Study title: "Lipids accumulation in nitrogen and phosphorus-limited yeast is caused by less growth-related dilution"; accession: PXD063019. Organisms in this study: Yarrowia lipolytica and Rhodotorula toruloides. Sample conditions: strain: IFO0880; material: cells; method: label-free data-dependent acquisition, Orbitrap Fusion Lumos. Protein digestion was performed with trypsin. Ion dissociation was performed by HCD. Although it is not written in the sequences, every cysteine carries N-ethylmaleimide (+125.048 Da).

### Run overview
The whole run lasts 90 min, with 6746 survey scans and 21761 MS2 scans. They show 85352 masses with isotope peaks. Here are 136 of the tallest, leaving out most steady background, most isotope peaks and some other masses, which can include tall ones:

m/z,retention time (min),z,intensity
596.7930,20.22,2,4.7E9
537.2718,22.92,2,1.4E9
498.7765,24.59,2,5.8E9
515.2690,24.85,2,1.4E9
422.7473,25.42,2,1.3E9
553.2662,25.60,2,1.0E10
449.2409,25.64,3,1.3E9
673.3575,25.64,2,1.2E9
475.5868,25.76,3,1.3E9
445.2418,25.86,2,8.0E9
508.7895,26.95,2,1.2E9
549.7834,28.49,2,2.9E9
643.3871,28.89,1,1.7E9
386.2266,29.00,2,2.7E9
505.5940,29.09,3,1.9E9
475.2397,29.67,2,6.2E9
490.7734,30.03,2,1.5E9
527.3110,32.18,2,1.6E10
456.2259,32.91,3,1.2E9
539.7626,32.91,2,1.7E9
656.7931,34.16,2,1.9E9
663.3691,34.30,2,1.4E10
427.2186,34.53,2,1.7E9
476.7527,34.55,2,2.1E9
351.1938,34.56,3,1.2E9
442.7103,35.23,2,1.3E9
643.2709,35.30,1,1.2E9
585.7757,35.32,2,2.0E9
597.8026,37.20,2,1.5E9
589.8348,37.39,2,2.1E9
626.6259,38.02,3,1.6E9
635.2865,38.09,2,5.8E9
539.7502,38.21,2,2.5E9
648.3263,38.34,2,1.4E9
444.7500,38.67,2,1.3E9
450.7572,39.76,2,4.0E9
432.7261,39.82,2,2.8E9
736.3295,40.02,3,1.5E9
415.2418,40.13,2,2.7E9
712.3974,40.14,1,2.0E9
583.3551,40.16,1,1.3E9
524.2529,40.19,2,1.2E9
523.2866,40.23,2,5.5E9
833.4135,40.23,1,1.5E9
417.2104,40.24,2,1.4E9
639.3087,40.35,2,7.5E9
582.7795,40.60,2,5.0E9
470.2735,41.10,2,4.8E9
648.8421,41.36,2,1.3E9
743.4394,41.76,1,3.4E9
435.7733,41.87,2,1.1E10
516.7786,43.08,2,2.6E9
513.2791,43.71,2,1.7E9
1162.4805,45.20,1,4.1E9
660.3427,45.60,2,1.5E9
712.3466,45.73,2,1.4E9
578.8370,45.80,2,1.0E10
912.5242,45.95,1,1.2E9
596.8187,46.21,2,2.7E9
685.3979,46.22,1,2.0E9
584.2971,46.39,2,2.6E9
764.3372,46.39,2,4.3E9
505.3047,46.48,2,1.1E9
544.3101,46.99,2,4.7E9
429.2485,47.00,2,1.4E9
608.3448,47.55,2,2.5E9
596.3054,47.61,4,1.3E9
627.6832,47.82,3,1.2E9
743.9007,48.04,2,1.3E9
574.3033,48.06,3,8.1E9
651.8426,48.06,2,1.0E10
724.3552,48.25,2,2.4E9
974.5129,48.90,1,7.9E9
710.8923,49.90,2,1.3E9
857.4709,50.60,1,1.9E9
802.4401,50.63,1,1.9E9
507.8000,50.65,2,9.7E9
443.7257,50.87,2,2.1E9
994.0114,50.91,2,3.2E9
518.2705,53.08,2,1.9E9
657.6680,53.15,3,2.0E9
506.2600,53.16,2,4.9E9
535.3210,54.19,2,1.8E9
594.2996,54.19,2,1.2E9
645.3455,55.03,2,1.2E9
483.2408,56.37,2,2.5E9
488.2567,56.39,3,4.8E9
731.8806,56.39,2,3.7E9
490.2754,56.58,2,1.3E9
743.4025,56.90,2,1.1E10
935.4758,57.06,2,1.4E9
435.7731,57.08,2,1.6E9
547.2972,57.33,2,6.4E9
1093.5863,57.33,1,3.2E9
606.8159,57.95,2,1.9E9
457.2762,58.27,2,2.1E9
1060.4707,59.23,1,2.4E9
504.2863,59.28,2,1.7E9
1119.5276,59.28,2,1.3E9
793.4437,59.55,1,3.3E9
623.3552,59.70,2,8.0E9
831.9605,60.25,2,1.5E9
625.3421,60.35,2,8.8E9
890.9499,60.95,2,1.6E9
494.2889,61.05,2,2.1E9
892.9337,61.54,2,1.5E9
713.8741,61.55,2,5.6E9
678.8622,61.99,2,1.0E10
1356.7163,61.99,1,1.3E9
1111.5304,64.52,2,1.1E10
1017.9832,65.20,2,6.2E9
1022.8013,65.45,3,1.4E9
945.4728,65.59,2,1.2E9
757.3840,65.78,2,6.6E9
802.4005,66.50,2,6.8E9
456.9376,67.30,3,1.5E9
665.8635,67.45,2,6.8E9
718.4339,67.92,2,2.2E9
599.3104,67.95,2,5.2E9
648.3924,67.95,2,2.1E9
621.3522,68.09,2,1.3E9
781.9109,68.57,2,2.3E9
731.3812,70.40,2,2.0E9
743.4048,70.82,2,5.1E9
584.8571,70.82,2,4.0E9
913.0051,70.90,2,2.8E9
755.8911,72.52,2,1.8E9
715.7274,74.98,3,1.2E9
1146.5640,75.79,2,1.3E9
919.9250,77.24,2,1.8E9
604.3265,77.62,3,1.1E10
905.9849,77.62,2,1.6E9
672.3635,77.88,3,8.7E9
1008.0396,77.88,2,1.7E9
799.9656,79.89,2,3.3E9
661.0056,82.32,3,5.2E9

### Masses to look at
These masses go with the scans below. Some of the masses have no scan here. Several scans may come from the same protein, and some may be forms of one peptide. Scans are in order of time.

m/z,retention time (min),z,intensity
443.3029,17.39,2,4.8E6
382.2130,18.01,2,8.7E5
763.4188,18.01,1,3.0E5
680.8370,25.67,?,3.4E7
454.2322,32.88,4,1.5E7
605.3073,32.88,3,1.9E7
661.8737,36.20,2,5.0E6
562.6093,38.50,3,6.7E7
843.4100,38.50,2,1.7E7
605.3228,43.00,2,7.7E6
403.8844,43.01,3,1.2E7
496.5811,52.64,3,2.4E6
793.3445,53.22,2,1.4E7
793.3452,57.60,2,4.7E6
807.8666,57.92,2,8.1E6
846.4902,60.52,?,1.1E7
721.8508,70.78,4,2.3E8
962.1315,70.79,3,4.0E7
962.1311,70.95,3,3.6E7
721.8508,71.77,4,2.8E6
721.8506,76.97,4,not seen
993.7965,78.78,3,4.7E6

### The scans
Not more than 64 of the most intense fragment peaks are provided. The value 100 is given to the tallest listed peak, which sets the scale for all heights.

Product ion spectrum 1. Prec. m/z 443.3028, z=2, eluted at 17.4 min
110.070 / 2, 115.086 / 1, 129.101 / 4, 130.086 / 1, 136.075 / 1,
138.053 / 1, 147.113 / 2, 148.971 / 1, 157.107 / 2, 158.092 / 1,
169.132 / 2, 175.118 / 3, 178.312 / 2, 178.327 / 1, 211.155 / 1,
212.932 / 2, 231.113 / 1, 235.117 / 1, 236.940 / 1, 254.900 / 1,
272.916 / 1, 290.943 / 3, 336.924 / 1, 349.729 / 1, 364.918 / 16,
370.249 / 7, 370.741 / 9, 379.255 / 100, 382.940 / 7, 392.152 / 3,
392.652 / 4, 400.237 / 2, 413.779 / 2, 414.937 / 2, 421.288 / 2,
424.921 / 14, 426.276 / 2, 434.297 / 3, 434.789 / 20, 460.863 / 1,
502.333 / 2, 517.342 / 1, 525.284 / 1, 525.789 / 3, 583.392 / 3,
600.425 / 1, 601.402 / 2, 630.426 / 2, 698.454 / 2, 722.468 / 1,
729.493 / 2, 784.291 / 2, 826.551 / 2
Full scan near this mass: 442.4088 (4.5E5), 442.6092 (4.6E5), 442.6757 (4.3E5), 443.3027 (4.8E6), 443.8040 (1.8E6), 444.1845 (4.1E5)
Best candidate: RVLTLRK - 0.75; alternatively RVITLRK - 0.15
The I/L forms fit the peaks equally well.
Protein: BY PROTMAP: gi|342319576|gb|EGU11523.1| 60S ribosomal protein L3 [Rhodotorula glutinis ATCC 204091] (FGENESH: predicted gene_6.36, A0A0K3CE84)
Marked peaks (best match): 147.113 = y1; 517.342 = y4; 630.426 = y5; 729.493 = y6; 583.392 = b5; 370.249 = b6(2+); 129.101 = y1-H2O; 130.086 = y1-NH3; 722.468 = b6-NH3; 434.297 = parent-H2O(2+); 434.789 = parent-NH3(2+)

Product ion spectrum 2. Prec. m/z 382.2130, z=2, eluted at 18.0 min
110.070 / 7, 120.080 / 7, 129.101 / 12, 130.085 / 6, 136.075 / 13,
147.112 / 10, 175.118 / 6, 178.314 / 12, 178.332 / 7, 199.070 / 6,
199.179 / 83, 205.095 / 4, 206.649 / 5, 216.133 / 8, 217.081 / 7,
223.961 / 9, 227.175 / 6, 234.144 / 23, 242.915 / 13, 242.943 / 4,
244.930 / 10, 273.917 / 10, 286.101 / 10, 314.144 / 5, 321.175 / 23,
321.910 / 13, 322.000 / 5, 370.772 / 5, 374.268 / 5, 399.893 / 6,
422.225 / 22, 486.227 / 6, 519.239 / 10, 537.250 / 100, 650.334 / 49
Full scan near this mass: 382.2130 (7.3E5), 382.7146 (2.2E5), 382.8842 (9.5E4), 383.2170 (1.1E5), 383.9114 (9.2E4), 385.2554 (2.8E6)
Best candidate: LIDTSSK - 0.98
Protein: BY PROTMAP: gi|342319576|gb|EGU11523.1| 60S ribosomal protein L3 [Rhodotorula glutinis ATCC 204091] (FGENESH: predicted gene_6.36, A0A0K3CE84)
Marked peaks: 147.112 = y1; 234.144 = y2; 321.175 = y3; 422.225 = y4; 537.250 = y5; 650.334 = y6; 227.175 = b2; 129.101 = y1-H2O; 130.085 = y1-NH3; 216.133 = y2-H2O; 519.239 = y5-H2O; 199.179 = a2; 199.070 = internal DT-H2O; 217.081 = internal DT

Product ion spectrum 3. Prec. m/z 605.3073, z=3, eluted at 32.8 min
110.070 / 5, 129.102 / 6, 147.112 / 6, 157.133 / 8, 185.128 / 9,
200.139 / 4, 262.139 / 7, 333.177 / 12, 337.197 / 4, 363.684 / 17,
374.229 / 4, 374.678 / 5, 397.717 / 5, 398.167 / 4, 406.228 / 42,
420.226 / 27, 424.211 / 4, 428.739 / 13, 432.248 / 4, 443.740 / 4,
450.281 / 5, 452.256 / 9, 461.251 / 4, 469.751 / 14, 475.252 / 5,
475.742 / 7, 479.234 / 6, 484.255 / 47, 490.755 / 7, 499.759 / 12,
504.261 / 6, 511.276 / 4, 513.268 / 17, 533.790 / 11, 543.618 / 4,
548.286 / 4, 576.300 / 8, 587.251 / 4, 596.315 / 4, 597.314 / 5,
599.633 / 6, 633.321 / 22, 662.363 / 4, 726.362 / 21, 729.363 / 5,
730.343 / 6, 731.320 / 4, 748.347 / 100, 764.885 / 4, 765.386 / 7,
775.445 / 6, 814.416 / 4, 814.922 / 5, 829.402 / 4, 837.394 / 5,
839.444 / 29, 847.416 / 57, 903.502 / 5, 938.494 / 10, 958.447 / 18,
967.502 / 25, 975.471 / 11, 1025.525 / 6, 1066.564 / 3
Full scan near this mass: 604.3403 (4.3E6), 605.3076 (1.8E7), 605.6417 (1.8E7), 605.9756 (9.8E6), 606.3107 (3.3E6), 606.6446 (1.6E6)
Best candidate: KAHLM[Oxidation]EIQVN[Deamidated]GGSVADK - 0.99
Protein: BY PROTMAP: gi|342319576|gb|EGU11523.1| 60S ribosomal protein L3 [Rhodotorula glutinis ATCC 204091] (FGENESH: predicted gene_6.36, A0A0K3CE84)
Marked peaks: 147.112 = y1; 262.139 = y2; 333.177 = y3; 432.248 = y4; 576.300 = y6; 633.321 = y7; 748.347 = y8; 374.678 = y8(2+); 847.416 = y9; 424.211 = y9(2+); 975.471 = y10; 200.139 = b2; 337.197 = b3; 450.281 = b4; 597.314 = b5; 726.362 = b6; 363.684 = b6(2+); 839.444 = b7; 420.226 = b7(2+); 967.502 = b8; 484.255 = b8(2+); 1066.564 = b9; 533.790 = b9(2+); 129.102 = y1-H2O; 730.343 = y8-H2O; 731.320 = y8-NH3; 829.402 = y9-H2O; 958.447 = y10-NH3; 479.234 = y10-H2O(2+); 662.363 = b6-CH4SO; 775.445 = b7-CH4SO; 903.502 = b8-CH4SO; 475.252 = b8-H2O(2+); 475.742 = b8-NH3(2+); 599.633 = parent-NH3(3+); 110.070 = immonium H

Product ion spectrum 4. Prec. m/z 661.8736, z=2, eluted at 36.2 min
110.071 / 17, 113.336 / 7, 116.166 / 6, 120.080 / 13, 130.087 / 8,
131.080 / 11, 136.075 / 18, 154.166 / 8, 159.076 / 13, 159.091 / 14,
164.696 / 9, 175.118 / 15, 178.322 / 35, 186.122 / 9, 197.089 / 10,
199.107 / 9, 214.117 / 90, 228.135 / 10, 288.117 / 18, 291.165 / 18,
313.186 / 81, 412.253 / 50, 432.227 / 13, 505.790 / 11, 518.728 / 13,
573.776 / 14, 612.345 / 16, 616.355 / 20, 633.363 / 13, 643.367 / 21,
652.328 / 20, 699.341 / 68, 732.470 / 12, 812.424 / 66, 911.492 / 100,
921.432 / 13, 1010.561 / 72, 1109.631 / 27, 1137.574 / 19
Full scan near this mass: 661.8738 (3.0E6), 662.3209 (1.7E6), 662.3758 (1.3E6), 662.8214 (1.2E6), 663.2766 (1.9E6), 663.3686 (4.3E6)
Best candidate: VNVVVIGHVDSGK - 0.99
Protein: Elongation factor 1-alpha (AAT19DRAFT_12693, A0A2T0AH02)
Marked peaks: 291.165 = y3; 699.341 = y7; 812.424 = y8; 911.492 = y9; 1010.561 = y10; 505.790 = y10(2+); 1109.631 = y11; 612.345 = y12(2+); 214.117 = b2; 313.186 = b3; 412.253 = b4; 130.087 = y1-NH3; 197.089 = b2-NH3; 186.122 = a2; 110.071 = immonium H

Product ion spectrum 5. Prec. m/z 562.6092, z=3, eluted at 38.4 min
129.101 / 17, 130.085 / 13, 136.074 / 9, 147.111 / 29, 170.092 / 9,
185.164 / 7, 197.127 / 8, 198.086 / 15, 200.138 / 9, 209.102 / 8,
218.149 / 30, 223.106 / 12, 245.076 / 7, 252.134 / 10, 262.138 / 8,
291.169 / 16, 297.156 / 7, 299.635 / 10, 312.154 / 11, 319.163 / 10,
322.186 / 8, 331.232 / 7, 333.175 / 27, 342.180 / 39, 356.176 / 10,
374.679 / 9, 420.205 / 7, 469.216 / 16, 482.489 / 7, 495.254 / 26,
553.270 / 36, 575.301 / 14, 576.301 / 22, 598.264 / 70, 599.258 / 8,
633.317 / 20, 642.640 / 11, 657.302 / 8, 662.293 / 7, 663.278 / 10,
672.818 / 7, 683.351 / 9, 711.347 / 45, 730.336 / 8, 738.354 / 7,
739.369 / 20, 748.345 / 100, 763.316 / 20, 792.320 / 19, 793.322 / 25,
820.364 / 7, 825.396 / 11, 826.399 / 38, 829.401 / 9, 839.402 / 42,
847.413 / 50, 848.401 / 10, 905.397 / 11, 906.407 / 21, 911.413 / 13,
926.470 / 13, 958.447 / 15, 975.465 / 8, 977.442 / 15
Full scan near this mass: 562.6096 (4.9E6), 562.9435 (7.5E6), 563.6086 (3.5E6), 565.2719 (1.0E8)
Compared with scan 3, the neutral mass is about 128.09 Da lighter. Recurring here: scan 3's y2, y3, y6, y7, y8, y8(2+), y9 and y10. Moved by the same mass, divided by the ion's charge: that scan's b3 to 209.102 (b2 here), b4 to 322.186 (b3 here), b5 to 469.216 (b4 here), b6 to 598.264 (b5 here), b6(2+) to 299.635 (b5(2+) here).
Best candidate: AHLM[Oxidation]EIQVN[Deamidated]GGSVADK - 0.99
Protein: BY PROTMAP: gi|342319576|gb|EGU11523.1| 60S ribosomal protein L3 [Rhodotorula glutinis ATCC 204091] (FGENESH: predicted gene_6.36, A0A0K3CE84)
Marked peaks: 147.111 = y1; 262.138 = y2; 333.175 = y3; 576.301 = y6; 633.317 = y7; 748.345 = y8; 374.679 = y8(2+); 847.413 = y9; 975.465 = y10; 739.369 = y14(2+); 209.102 = b2; 322.186 = b3; 469.216 = b4; 598.264 = b5; 299.635 = b5(2+); 711.347 = b6; 356.176 = b6(2+); 839.402 = b7; 420.205 = b7(2+); 129.101 = y1-H2O; 130.085 = y1-NH3; 730.336 = y8-H2O; 829.401 = y9-H2O; 958.447 = y10-NH3; 683.351 = a6

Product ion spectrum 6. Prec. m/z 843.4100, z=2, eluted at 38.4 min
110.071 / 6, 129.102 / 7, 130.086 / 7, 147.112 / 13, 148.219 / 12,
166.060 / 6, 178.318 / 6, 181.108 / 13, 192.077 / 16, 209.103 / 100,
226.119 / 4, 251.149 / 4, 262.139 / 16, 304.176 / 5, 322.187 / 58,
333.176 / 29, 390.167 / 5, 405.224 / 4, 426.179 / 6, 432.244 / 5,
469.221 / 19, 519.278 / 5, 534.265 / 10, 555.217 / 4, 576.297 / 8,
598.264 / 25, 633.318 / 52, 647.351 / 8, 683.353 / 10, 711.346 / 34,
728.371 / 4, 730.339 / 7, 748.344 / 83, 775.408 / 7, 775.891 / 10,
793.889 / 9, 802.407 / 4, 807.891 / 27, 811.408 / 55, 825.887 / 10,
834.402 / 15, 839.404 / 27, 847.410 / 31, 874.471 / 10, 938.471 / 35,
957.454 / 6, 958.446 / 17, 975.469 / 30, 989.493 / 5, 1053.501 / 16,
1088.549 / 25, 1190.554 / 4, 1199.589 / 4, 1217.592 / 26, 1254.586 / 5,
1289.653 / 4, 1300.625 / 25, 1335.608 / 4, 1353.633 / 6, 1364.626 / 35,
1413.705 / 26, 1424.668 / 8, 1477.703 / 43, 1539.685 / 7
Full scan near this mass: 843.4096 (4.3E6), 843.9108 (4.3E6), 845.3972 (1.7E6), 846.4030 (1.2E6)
The same neutral mass as scan 5, in a different charge state and at about the same time. Shared peaks include that scan's y1, y2, y3, y6, y7, y8, y9 and y10.
Best candidate: AHLM[Oxidation]EIQVN[Deamidated]GGSVADK - 0.99
Protein: BY PROTMAP: gi|342319576|gb|EGU11523.1| 60S ribosomal protein L3 [Rhodotorula glutinis ATCC 204091] (FGENESH: predicted gene_6.36, A0A0K3CE84)
Marked peaks: 147.112 = y1; 262.139 = y2; 333.176 = y3; 432.244 = y4; 519.278 = y5; 576.297 = y6; 633.318 = y7; 748.344 = y8; 847.410 = y9; 975.469 = y10; 1088.549 = y11; 1217.592 = y12; 1364.626 = y13; 1477.703 = y14; 807.891 = y15(2+); 209.103 = b2; 322.187 = b3; 469.221 = b4; 598.264 = b5; 711.346 = b6; 839.404 = b7; 938.471 = b8; 1053.501 = b9; 1254.586 = b12; 1353.633 = b13; 1424.668 = b14; 129.102 = y1-H2O; 130.086 = y1-NH3; 730.339 = y8-H2O; 957.454 = y10-H2O; 958.446 = y10-NH3; 1199.589 = y12-H2O; 1300.625 = y13-CH4SO; 775.891 = y15-CH4SO(2+); 304.176 = b3-H2O; 405.224 = b4-CH4SO; 534.265 = b5-CH4SO; 647.351 = b6-CH4SO; 775.408 = b7-CH4SO; 874.471 = b8-CH4SO; 181.108 = a2; 683.353 = a6; 811.408 = a7; 834.402 = parent-H2O(2+); 251.149 = internal HL; 390.167 = internal LM[Oxidation]E; 110.071 = immonium H

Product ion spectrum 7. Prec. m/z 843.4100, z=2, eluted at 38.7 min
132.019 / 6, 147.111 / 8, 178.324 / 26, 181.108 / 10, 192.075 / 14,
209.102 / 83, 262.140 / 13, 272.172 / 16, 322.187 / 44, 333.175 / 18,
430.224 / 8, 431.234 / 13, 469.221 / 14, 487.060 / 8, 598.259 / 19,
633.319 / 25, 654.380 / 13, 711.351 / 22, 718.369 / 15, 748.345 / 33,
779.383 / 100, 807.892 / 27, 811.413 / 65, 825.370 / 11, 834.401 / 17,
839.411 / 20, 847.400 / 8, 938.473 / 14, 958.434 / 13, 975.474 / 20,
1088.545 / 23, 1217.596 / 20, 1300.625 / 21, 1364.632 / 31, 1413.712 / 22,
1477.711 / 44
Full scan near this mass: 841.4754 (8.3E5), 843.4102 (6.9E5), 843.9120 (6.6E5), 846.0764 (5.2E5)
Same precursor as scan 6 and at about the same time. Recurring here: scan 6's y7, y8, y10, y11, y12, y13, y14 and y15(2+).
Best candidate: AHLM[Oxidation]EIQVN[Deamidated]GGSVADK - 0.99
Protein: BY PROTMAP: gi|342319576|gb|EGU11523.1| 60S ribosomal protein L3 [Rhodotorula glutinis ATCC 204091] (FGENESH: predicted gene_6.36, A0A0K3CE84)
Marked peaks: 147.111 = y1; 262.140 = y2; 333.175 = y3; 633.319 = y7; 748.345 = y8; 975.474 = y10; 1088.545 = y11; 1217.596 = y12; 1364.632 = y13; 1477.711 = y14; 807.892 = y15(2+); 209.102 = b2; 322.187 = b3; 469.221 = b4; 598.259 = b5; 711.351 = b6; 839.411 = b7; 938.473 = b8; 958.434 = y10-NH3; 1300.625 = y13-CH4SO; 1413.712 = y14-CH4SO; 181.108 = a2; 811.413 = a7; 834.401 = parent-H2O(2+)

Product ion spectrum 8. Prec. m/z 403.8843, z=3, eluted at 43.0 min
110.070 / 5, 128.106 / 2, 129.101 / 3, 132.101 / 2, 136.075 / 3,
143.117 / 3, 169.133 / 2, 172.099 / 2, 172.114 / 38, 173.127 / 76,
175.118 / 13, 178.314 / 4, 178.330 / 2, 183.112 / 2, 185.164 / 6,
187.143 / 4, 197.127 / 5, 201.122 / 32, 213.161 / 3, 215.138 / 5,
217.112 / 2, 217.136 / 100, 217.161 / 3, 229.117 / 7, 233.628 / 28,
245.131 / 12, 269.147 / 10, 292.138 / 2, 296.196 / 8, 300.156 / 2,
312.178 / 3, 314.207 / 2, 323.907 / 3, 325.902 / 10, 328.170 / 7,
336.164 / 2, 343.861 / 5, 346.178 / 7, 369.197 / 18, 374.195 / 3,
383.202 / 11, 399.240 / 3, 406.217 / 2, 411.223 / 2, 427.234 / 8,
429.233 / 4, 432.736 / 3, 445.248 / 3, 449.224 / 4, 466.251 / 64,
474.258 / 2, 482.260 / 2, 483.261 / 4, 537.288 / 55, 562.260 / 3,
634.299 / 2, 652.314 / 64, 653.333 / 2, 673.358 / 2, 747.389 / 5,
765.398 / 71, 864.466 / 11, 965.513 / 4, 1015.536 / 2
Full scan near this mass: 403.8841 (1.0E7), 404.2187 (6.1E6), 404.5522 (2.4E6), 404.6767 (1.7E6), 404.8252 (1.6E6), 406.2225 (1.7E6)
Best candidate: MITVIDAPGHR - 0.99
Protein: Elongation factor 1-alpha (AAT19DRAFT_12693, A0A2T0AH02)
Marked peaks: 175.118 = y1; 312.178 = y2; 369.197 = y3; 466.251 = y4; 233.628 = y4(2+); 537.288 = y5; 269.147 = y5(2+); 652.314 = y6; 765.398 = y7; 383.202 = y7(2+); 864.466 = y8; 432.736 = y8(2+); 965.513 = y9; 483.261 = y9(2+); 245.131 = b2; 346.178 = b3; 445.248 = b4; 673.358 = b6; 449.224 = y4-NH3; 634.299 = y6-H2O; 747.389 = y7-H2O; 374.195 = y7-H2O(2+); 474.258 = y9-H2O(2+); 328.170 = b3-H2O; 427.234 = b4-H2O; 217.136 = a2; 173.127 = internal TV-CO; 183.112 = internal TV-H2O; 185.164 = internal VI-CO; 187.143 = internal IT-CO; 197.127 = internal IT-H2O; 201.122 = internal TV; 213.161 = internal VI; 215.138 = internal IT; 229.117 = internal ID; 292.138 = internal PGH; 296.196 = internal ITV-H2O; 300.156 = internal IDA; 314.207 = internal ITV; 429.233 = internal TVID; 110.070 = immonium H

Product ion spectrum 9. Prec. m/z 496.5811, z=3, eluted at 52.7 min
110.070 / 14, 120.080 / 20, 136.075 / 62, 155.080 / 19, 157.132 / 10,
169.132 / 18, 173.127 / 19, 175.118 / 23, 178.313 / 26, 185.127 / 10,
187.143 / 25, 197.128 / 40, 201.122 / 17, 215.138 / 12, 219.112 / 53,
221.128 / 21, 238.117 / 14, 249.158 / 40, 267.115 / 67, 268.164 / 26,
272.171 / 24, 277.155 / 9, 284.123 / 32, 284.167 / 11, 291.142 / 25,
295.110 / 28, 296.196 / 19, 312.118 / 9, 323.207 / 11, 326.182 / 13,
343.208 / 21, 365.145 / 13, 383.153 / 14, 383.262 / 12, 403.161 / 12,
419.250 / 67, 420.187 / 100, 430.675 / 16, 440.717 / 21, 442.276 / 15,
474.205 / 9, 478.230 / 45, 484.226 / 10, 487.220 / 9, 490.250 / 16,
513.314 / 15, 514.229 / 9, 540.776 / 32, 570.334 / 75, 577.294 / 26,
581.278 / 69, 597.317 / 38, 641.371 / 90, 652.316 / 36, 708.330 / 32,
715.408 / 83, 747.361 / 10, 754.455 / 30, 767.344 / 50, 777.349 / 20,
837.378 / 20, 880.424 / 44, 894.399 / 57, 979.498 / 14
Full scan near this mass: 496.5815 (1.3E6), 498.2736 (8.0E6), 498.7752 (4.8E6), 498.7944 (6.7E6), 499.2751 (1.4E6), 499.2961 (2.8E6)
Best candidate: YMITVIDAPGHRD - 0.99
Protein: Elongation factor 1-alpha (AAT19DRAFT_12693, A0A2T0AH02)
Marked peaks: 484.226 = y4; 581.278 = y5; 291.142 = y5(2+); 652.316 = y6; 767.344 = y7; 880.424 = y8; 440.717 = y8(2+); 979.498 = y9; 490.250 = y9(2+); 540.776 = y10(2+); 597.317 = y11(2+); 295.110 = b2; 267.115 = a2; 284.123 = internal DAP; 110.070 = immonium H; 136.075 = immonium Y

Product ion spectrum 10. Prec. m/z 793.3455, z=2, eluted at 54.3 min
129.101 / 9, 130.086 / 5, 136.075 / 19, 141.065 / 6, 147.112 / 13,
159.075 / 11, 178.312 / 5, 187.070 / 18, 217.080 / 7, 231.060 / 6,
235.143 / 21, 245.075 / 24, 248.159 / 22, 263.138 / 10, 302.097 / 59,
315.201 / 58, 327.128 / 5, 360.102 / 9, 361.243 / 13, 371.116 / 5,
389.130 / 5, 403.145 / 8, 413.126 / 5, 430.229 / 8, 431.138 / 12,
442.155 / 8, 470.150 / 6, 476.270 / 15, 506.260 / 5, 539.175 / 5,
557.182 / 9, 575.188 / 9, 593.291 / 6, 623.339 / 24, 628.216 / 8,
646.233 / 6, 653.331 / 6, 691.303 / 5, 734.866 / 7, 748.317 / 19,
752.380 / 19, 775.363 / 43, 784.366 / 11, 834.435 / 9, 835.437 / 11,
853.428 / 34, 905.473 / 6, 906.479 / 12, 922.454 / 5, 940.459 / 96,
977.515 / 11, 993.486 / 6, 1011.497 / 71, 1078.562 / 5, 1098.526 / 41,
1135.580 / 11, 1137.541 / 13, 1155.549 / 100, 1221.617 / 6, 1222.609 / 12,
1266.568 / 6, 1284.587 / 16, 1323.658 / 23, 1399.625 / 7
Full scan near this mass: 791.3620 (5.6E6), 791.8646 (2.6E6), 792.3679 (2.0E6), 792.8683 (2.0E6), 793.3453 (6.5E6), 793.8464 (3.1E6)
Best candidate: ADDEGSASTEFDITK - 0.99
Protein: BY PROTMAP: gi|342319576|gb|EGU11523.1| 60S ribosomal protein L3 [Rhodotorula glutinis ATCC 204091] (FGENESH: predicted gene_6.36, A0A0K3CE84)
Marked peaks: 147.112 = y1; 248.159 = y2; 361.243 = y3; 476.270 = y4; 623.339 = y5; 752.380 = y6; 853.428 = y7; 940.459 = y8; 1011.497 = y9; 1098.526 = y10; 1155.549 = y11; 1284.587 = y12; 1399.625 = y13; 187.070 = b2; 302.097 = b3; 431.138 = b4; 575.188 = b6; 646.233 = b7; 129.101 = y1-H2O; 130.086 = y1-NH3; 922.454 = y8-H2O; 993.486 = y9-H2O; 1137.541 = y11-H2O; 1266.568 = y12-H2O; 691.303 = y13-H2O(2+); 413.126 = b4-H2O; 470.150 = b5-H2O; 557.182 = b6-H2O; 628.216 = b7-H2O; 159.075 = a2; 403.145 = a4; 217.080 = internal DE-CO; 231.060 = internal DD; 245.075 = internal DE; 360.102 = internal DDE; 389.130 = internal DEGS
Another precursor seems to contribute: VYTSGTAASLQLMDK (2+), giving 263.138 = b2; 506.260 = y4; 834.435 = y7; 905.473 = y8; 1221.617 = y12; 1323.658 = b13

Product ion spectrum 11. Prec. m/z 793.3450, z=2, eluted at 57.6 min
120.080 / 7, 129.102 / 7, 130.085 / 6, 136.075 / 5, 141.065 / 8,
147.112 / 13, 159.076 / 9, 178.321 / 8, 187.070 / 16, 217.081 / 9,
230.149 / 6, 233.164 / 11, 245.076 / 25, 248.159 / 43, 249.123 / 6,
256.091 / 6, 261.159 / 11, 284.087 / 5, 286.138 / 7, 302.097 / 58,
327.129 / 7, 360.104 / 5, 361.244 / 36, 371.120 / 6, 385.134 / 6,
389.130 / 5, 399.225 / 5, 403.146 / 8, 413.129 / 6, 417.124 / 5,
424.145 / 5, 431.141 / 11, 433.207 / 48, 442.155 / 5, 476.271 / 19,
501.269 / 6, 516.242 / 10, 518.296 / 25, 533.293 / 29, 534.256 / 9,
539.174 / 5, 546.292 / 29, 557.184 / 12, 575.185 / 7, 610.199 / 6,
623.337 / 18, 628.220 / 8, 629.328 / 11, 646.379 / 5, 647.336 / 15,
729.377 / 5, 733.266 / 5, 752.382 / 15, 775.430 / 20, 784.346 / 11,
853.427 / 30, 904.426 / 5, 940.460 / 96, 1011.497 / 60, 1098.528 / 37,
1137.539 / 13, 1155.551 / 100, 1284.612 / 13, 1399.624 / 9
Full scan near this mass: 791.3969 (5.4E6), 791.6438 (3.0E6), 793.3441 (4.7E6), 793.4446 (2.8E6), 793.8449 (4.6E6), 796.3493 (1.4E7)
The same precursor as scan 10, but 3 min later. The peaks in common include that scan's y5, y6, y7, y8, y9, y10, y11 and y13.
Best candidate: ADDEGSASTEFDITK - 0.99
Protein: BY PROTMAP: gi|342319576|gb|EGU11523.1| 60S ribosomal protein L3 [Rhodotorula glutinis ATCC 204091] (FGENESH: predicted gene_6.36, A0A0K3CE84)
Marked peaks: 147.112 = y1; 248.159 = y2; 361.244 = y3; 476.271 = y4; 623.337 = y5; 752.382 = y6; 853.427 = y7; 940.460 = y8; 1011.497 = y9; 1098.528 = y10; 1155.551 = y11; 1399.624 = y13; 187.070 = b2; 302.097 = b3; 431.141 = b4; 733.266 = b8; 129.102 = y1-H2O; 130.085 = y1-NH3; 230.149 = y2-H2O; 1137.539 = y11-H2O; 284.087 = b3-H2O; 413.129 = b4-H2O; 557.184 = b6-H2O; 628.220 = b7-H2O; 159.076 = a2; 403.146 = a4; 784.346 = parent-H2O(2+); 217.081 = internal DE-CO; 245.076 = internal DE; 360.104 = internal DDE; 389.130 = internal DEGS; 417.124 = internal DDEG; 120.080 = immonium F

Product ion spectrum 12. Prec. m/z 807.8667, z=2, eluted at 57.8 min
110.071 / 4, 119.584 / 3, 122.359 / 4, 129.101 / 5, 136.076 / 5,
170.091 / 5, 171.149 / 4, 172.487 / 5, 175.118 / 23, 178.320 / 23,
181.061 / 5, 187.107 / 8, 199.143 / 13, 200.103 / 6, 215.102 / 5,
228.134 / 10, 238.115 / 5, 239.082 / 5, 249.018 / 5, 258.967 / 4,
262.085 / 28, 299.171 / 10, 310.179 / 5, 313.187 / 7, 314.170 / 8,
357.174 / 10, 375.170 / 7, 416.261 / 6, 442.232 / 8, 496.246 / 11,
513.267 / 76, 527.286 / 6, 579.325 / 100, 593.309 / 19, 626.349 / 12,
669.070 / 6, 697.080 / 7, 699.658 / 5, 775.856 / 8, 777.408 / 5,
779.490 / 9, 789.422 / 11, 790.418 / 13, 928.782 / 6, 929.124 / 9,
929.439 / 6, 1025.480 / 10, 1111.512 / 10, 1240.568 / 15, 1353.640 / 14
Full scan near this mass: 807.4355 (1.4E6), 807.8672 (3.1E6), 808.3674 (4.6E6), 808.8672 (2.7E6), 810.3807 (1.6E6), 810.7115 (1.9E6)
Best candidate: NM[Oxidation]IEATTNMPWYK - 0.99
Protein: Elongation factor 1-alpha (AAT19DRAFT_12693, A0A2T0AH02)
Marked peaks: 310.179 = y2; 496.246 = y3; 593.309 = y4; 1111.512 = y9; 1240.568 = y10; 1353.640 = y11; 262.085 = b2; 375.170 = b3; 129.101 = y1-H2O; 136.076 = immonium Y

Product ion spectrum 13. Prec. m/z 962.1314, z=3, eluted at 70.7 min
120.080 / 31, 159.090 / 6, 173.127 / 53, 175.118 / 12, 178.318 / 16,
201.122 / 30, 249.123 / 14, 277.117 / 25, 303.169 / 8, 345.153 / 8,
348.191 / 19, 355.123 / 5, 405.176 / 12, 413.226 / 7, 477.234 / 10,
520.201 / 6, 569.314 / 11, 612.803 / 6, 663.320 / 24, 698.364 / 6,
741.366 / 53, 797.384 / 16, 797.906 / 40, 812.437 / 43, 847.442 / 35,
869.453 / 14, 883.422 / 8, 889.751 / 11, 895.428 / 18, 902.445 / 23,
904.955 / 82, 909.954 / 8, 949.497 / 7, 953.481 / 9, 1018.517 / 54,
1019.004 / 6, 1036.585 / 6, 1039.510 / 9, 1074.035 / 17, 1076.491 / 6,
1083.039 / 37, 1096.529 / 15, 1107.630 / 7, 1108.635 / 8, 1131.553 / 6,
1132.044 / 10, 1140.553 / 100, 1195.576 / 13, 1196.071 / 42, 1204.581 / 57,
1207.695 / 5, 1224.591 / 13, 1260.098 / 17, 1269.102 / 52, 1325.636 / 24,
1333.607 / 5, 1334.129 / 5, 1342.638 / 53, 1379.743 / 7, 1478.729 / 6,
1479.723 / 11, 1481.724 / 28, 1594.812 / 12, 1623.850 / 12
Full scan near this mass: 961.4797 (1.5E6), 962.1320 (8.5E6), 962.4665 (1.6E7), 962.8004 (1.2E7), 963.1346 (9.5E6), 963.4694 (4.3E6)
Best candidate: SIFEQDENIDVIGVTQGHGFEGVTHR - 0.99
Protein: BY PROTMAP: gi|342319576|gb|EGU11523.1| 60S ribosomal protein L3 [Rhodotorula glutinis ATCC 204091] (FGENESH: predicted gene_6.36, A0A0K3CE84)
Marked peaks: 175.118 = y1; 413.226 = y3; 569.314 = y5; 698.364 = y6; 902.445 = y8; 1039.510 = y9; 1096.529 = y10; 1224.591 = y11; 1325.636 = y12; 663.320 = y12(2+); 1481.724 = y14; 741.366 = y14(2+); 1594.812 = y15; 797.906 = y15(2+); 847.442 = y16(2+); 904.955 = y17(2+); 1018.517 = y19(2+); 1083.039 = y20(2+); 1140.553 = y21(2+); 1204.581 = y22(2+); 1269.102 = y23(2+); 1342.638 = y24(2+); 895.428 = y24(3+); 201.122 = b2; 348.191 = b3; 477.234 = b4; 1076.491 = b9; 1074.035 = y20-H2O(2+); 1131.553 = y21-H2O(2+); 1132.044 = y21-NH3(2+); 1195.576 = y22-H2O(2+); 1196.071 = y22-NH3(2+); 1260.098 = y23-H2O(2+); 1334.129 = y24-NH3(2+); 173.127 = a2; 249.123 = internal FE-CO; 277.117 = internal FE; 405.176 = internal FEQ; 520.201 = internal FEQD; 120.080 = immonium F

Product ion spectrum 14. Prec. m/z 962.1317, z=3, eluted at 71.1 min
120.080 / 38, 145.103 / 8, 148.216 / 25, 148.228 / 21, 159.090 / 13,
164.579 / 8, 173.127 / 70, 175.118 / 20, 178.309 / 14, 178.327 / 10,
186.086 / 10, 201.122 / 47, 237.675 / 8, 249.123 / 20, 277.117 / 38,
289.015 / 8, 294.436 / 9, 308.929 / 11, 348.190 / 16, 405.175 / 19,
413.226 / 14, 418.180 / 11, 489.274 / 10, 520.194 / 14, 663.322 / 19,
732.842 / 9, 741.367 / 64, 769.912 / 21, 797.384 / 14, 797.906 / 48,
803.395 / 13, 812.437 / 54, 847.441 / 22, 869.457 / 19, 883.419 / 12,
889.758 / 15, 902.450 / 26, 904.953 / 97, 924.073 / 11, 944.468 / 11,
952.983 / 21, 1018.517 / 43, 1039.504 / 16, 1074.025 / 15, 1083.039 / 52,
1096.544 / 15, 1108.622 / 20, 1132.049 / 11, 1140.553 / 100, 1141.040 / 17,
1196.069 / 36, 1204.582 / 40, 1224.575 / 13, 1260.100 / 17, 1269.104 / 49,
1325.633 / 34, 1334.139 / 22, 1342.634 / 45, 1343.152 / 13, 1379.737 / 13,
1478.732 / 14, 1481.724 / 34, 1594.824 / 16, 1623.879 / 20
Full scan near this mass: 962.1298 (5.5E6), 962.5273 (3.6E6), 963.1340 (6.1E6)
The same precursor as scan 13 and at about the same time. Shared peaks include scan 13's y16(2+), y17(2+), y19(2+), y20(2+), y21(2+), y22(2+), y23(2+) and y24(2+).
Best candidate: SIFEQDENIDVIGVTQGHGFEGVTHR - 0.99
Protein: BY PROTMAP: gi|342319576|gb|EGU11523.1| 60S ribosomal protein L3 [Rhodotorula glutinis ATCC 204091] (FGENESH: predicted gene_6.36, A0A0K3CE84)
Marked peaks: 175.118 = y1; 413.226 = y3; 902.450 = y8; 1039.504 = y9; 1224.575 = y11; 1325.633 = y12; 663.322 = y12(2+); 1481.724 = y14; 741.367 = y14(2+); 1594.824 = y15; 797.906 = y15(2+); 847.441 = y16(2+); 904.953 = y17(2+); 1018.517 = y19(2+); 1083.039 = y20(2+); 1140.553 = y21(2+); 1204.582 = y22(2+); 1269.104 = y23(2+); 1342.634 = y24(2+); 201.122 = b2; 348.190 = b3; 952.983 = y18-NH3(2+); 1074.025 = y20-H2O(2+); 1132.049 = y21-NH3(2+); 1196.069 = y22-NH3(2+); 1260.100 = y23-H2O(2+); 1334.139 = y24-NH3(2+); 173.127 = a2; 186.086 = internal QG; 249.123 = internal FE-CO; 277.117 = internal FE; 405.175 = internal FEQ; 120.080 = immonium F

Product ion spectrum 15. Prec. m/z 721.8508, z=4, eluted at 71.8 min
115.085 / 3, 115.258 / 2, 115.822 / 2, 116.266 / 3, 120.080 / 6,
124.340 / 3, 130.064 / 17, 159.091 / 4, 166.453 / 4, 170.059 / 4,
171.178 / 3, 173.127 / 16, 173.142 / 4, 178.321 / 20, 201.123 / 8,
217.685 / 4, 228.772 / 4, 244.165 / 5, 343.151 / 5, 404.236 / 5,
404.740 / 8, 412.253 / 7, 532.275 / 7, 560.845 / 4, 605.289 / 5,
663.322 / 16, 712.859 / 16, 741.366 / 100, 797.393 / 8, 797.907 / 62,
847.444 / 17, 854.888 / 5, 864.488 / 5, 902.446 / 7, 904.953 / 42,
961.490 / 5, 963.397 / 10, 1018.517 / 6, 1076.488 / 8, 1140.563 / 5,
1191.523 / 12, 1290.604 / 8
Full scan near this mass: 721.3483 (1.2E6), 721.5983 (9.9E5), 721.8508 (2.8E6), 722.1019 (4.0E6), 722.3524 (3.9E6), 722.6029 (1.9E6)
The same neutral mass as scan 14, at another charge. The peaks in common include that scan's y8, y12(2+), y14(2+), y15(2+), y16(2+), y17(2+), y19(2+) and y21(2+).
Best candidate: SIFEQDENIDVIGVTQGHGFEGVTHR - 0.90
Protein: BY PROTMAP: gi|342319576|gb|EGU11523.1| 60S ribosomal protein L3 [Rhodotorula glutinis ATCC 204091] (FGENESH: predicted gene_6.36, A0A0K3CE84)
Marked peaks: 902.446 = y8; 663.322 = y12(2+); 712.859 = y13(2+); 741.366 = y14(2+); 797.907 = y15(2+); 532.275 = y15(3+); 847.444 = y16(2+); 904.953 = y17(2+); 961.490 = y18(2+); 1018.517 = y19(2+); 1140.563 = y21(2+); 201.123 = b2; 605.289 = b5; 963.397 = b8; 1076.488 = b9; 1191.523 = b10; 1290.604 = b11; 173.127 = a2; 120.080 = immonium F

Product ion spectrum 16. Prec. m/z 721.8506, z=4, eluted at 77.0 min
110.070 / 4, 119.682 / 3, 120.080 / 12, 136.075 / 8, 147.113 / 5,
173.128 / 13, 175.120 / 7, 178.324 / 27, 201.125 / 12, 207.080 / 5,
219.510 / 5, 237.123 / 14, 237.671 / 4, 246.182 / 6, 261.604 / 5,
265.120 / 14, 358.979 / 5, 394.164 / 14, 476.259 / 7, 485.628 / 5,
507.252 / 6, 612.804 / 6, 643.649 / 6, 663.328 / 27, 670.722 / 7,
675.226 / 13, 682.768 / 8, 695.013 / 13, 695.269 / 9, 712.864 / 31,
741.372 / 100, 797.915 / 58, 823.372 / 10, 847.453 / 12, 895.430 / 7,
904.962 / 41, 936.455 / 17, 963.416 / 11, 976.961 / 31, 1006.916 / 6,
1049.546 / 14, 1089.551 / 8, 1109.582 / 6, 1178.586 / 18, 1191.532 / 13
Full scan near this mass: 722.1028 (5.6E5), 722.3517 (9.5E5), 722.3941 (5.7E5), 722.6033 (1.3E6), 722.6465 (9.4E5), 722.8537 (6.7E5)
The same neutral mass as scan 14, in a different charge state, but 6 min later. The peaks in common include that scan's b2, y1, y12(2+), y14(2+), y15(2+), y16(2+) and y17(2+).
Best candidate: SIFEQDENIDVIGVTQGHGFEGVTHR - 0.90
Protein: BY PROTMAP: gi|342319576|gb|EGU11523.1| 60S ribosomal protein L3 [Rhodotorula glutinis ATCC 204091] (FGENESH: predicted gene_6.36, A0A0K3CE84)
Marked peaks: 175.120 = y1; 612.804 = y11(2+); 663.328 = y12(2+); 712.864 = y13(2+); 741.372 = y14(2+); 797.915 = y15(2+); 847.453 = y16(2+); 904.962 = y17(2+); 895.430 = y24(3+); 201.125 = b2; 963.416 = b8; 1191.532 = b10; 173.128 = a2; 110.070 = immonium H; 120.080 = immonium F

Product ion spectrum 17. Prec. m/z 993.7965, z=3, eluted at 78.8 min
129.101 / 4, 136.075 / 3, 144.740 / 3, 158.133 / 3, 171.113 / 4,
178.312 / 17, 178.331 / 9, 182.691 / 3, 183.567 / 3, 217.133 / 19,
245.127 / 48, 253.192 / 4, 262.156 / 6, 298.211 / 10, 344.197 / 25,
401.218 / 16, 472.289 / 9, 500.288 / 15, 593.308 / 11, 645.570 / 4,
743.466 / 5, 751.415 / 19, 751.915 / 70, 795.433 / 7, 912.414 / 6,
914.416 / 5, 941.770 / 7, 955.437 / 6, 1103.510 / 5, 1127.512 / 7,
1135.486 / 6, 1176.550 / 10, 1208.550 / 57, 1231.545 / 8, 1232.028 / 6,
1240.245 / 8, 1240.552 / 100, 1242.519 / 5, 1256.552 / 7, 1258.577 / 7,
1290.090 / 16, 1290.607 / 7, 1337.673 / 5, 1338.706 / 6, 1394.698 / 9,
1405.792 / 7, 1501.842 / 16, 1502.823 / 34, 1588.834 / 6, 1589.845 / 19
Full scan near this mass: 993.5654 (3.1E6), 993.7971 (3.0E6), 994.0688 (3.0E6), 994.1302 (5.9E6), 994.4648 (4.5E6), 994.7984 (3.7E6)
Best candidate: GVPFVPISGWHGDNM[Oxidation]IEATTNM[Oxidation]PWYK - 0.90
Protein: Elongation factor 1-alpha (AAT19DRAFT_12693, A0A2T0AH02)
Marked peaks: 593.308 = y4; 955.437 = y7; 1127.512 = y9; 1256.552 = y10; 1135.486 = y19(2+); 1240.552 = y21(2+); 1290.090 = y22(2+); 941.770 = y24(3+); 401.218 = b4; 500.288 = b5; 1208.550 = y21-CH4SO(2+); 1231.545 = y21-H2O(2+); 1232.028 = y21-NH3(2+); 129.101 = a2; 472.289 = a5; 344.197 = internal VPF; 136.075 = immonium Y

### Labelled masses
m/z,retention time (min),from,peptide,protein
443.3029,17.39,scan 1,RVLTLRK (I or L uncertain),BY PROTMAP: gi|342319576|gb|EGU11523.1| 60S ribosomal protein L3 [Rhodotorula glutinis ATCC 204091] (A0A0K3CE84)
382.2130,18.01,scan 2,LIDTSSK,BY PROTMAP: gi|342319576|gb|EGU11523.1| 60S ribosomal protein L3 [Rhodotorula glutinis ATCC 204091] (A0A0K3CE84)
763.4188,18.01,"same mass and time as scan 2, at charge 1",LIDTSSK,BY PROTMAP: gi|342319576|gb|EGU11523.1| 60S ribosomal protein L3 [Rhodotorula glutinis ATCC 204091] (A0A0K3CE84)
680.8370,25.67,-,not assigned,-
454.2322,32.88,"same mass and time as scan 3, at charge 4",KAHLM[Oxidation]EIQVN[Deamidated]GGSVADK,BY PROTMAP: gi|342319576|gb|EGU11523.1| 60S ribosomal protein L3 [Rhodotorula glutinis ATCC 204091] (A0A0K3CE84)
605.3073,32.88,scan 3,KAHLM[Oxidation]EIQVN[Deamidated]GGSVADK,BY PROTMAP: gi|342319576|gb|EGU11523.1| 60S ribosomal protein L3 [Rhodotorula glutinis ATCC 204091] (A0A0K3CE84)
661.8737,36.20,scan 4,VNVVVIGHVDSGK,Elongation factor 1-alpha (A0A2T0AH02)
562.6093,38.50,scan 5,AHLM[Oxidation]EIQVN[Deamidated]GGSVADK,BY PROTMAP: gi|342319576|gb|EGU11523.1| 60S ribosomal protein L3 [Rhodotorula glutinis ATCC 204091] (A0A0K3CE84)
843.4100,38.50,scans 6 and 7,AHLM[Oxidation]EIQVN[Deamidated]GGSVADK,BY PROTMAP: gi|342319576|gb|EGU11523.1| 60S ribosomal protein L3 [Rhodotorula glutinis ATCC 204091] (A0A0K3CE84)
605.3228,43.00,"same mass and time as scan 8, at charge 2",MITVIDAPGHR,Elongation factor 1-alpha (A0A2T0AH02)
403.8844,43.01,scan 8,MITVIDAPGHR,Elongation factor 1-alpha (A0A2T0AH02)
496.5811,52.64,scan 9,YMITVIDAPGHRD,Elongation factor 1-alpha (A0A2T0AH02)
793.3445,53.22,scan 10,ADDEGSASTEFDITK,BY PROTMAP: gi|342319576|gb|EGU11523.1| 60S ribosomal protein L3 [Rhodotorula glutinis ATCC 204091] (A0A0K3CE84)
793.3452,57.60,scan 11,ADDEGSASTEFDITK,BY PROTMAP: gi|342319576|gb|EGU11523.1| 60S ribosomal protein L3 [Rhodotorula glutinis ATCC 204091] (A0A0K3CE84)
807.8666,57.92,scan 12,NM[Oxidation]IEATTNMPWYK,Elongation factor 1-alpha (A0A2T0AH02)
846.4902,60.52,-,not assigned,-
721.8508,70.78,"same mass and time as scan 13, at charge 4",SIFEQDENIDVIGVTQGHGFEGVTHR,BY PROTMAP: gi|342319576|gb|EGU11523.1| 60S ribosomal protein L3 [Rhodotorula glutinis ATCC 204091] (A0A0K3CE84)
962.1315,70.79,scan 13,SIFEQDENIDVIGVTQGHGFEGVTHR,BY PROTMAP: gi|342319576|gb|EGU11523.1| 60S ribosomal protein L3 [Rhodotorula glutinis ATCC 204091] (A0A0K3CE84)
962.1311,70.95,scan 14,SIFEQDENIDVIGVTQGHGFEGVTHR,BY PROTMAP: gi|342319576|gb|EGU11523.1| 60S ribosomal protein L3 [Rhodotorula glutinis ATCC 204091] (A0A0K3CE84)
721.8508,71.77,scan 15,SIFEQDENIDVIGVTQGHGFEGVTHR,BY PROTMAP: gi|342319576|gb|EGU11523.1| 60S ribosomal protein L3 [Rhodotorula glutinis ATCC 204091] (A0A0K3CE84)
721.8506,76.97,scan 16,SIFEQDENIDVIGVTQGHGFEGVTHR,BY PROTMAP: gi|342319576|gb|EGU11523.1| 60S ribosomal protein L3 [Rhodotorula glutinis ATCC 204091] (A0A0K3CE84)
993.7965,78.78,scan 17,GVPFVPISGWHGDNM[Oxidation]IEATTNM[Oxidation]PWYK,Elongation factor 1-alpha (A0A2T0AH02)

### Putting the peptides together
- Scans 1, 2, 3, 5, 6, 7, 10, 11, 13, 14, 15 and 16: 6 peptides of BY PROTMAP: gi|342319576|gb|EGU11523.1| 60S ribosomal protein L3 [Rhodotorula glutinis ATCC 204091] (FGENESH: predicted gene_6.36, A0A0K3CE84). These scans cover residues 226-242, 258-283, 339-353, 385-391 and 409-415 of its 439 residues.
- Scans 4, 8, 9, 12 and 17: 5 peptides of Elongation factor 1-alpha (AAT19DRAFT_12693, A0A2T0AH02). These scans cover residues 8-20, 85-97 and 185-210 of its 461 residues.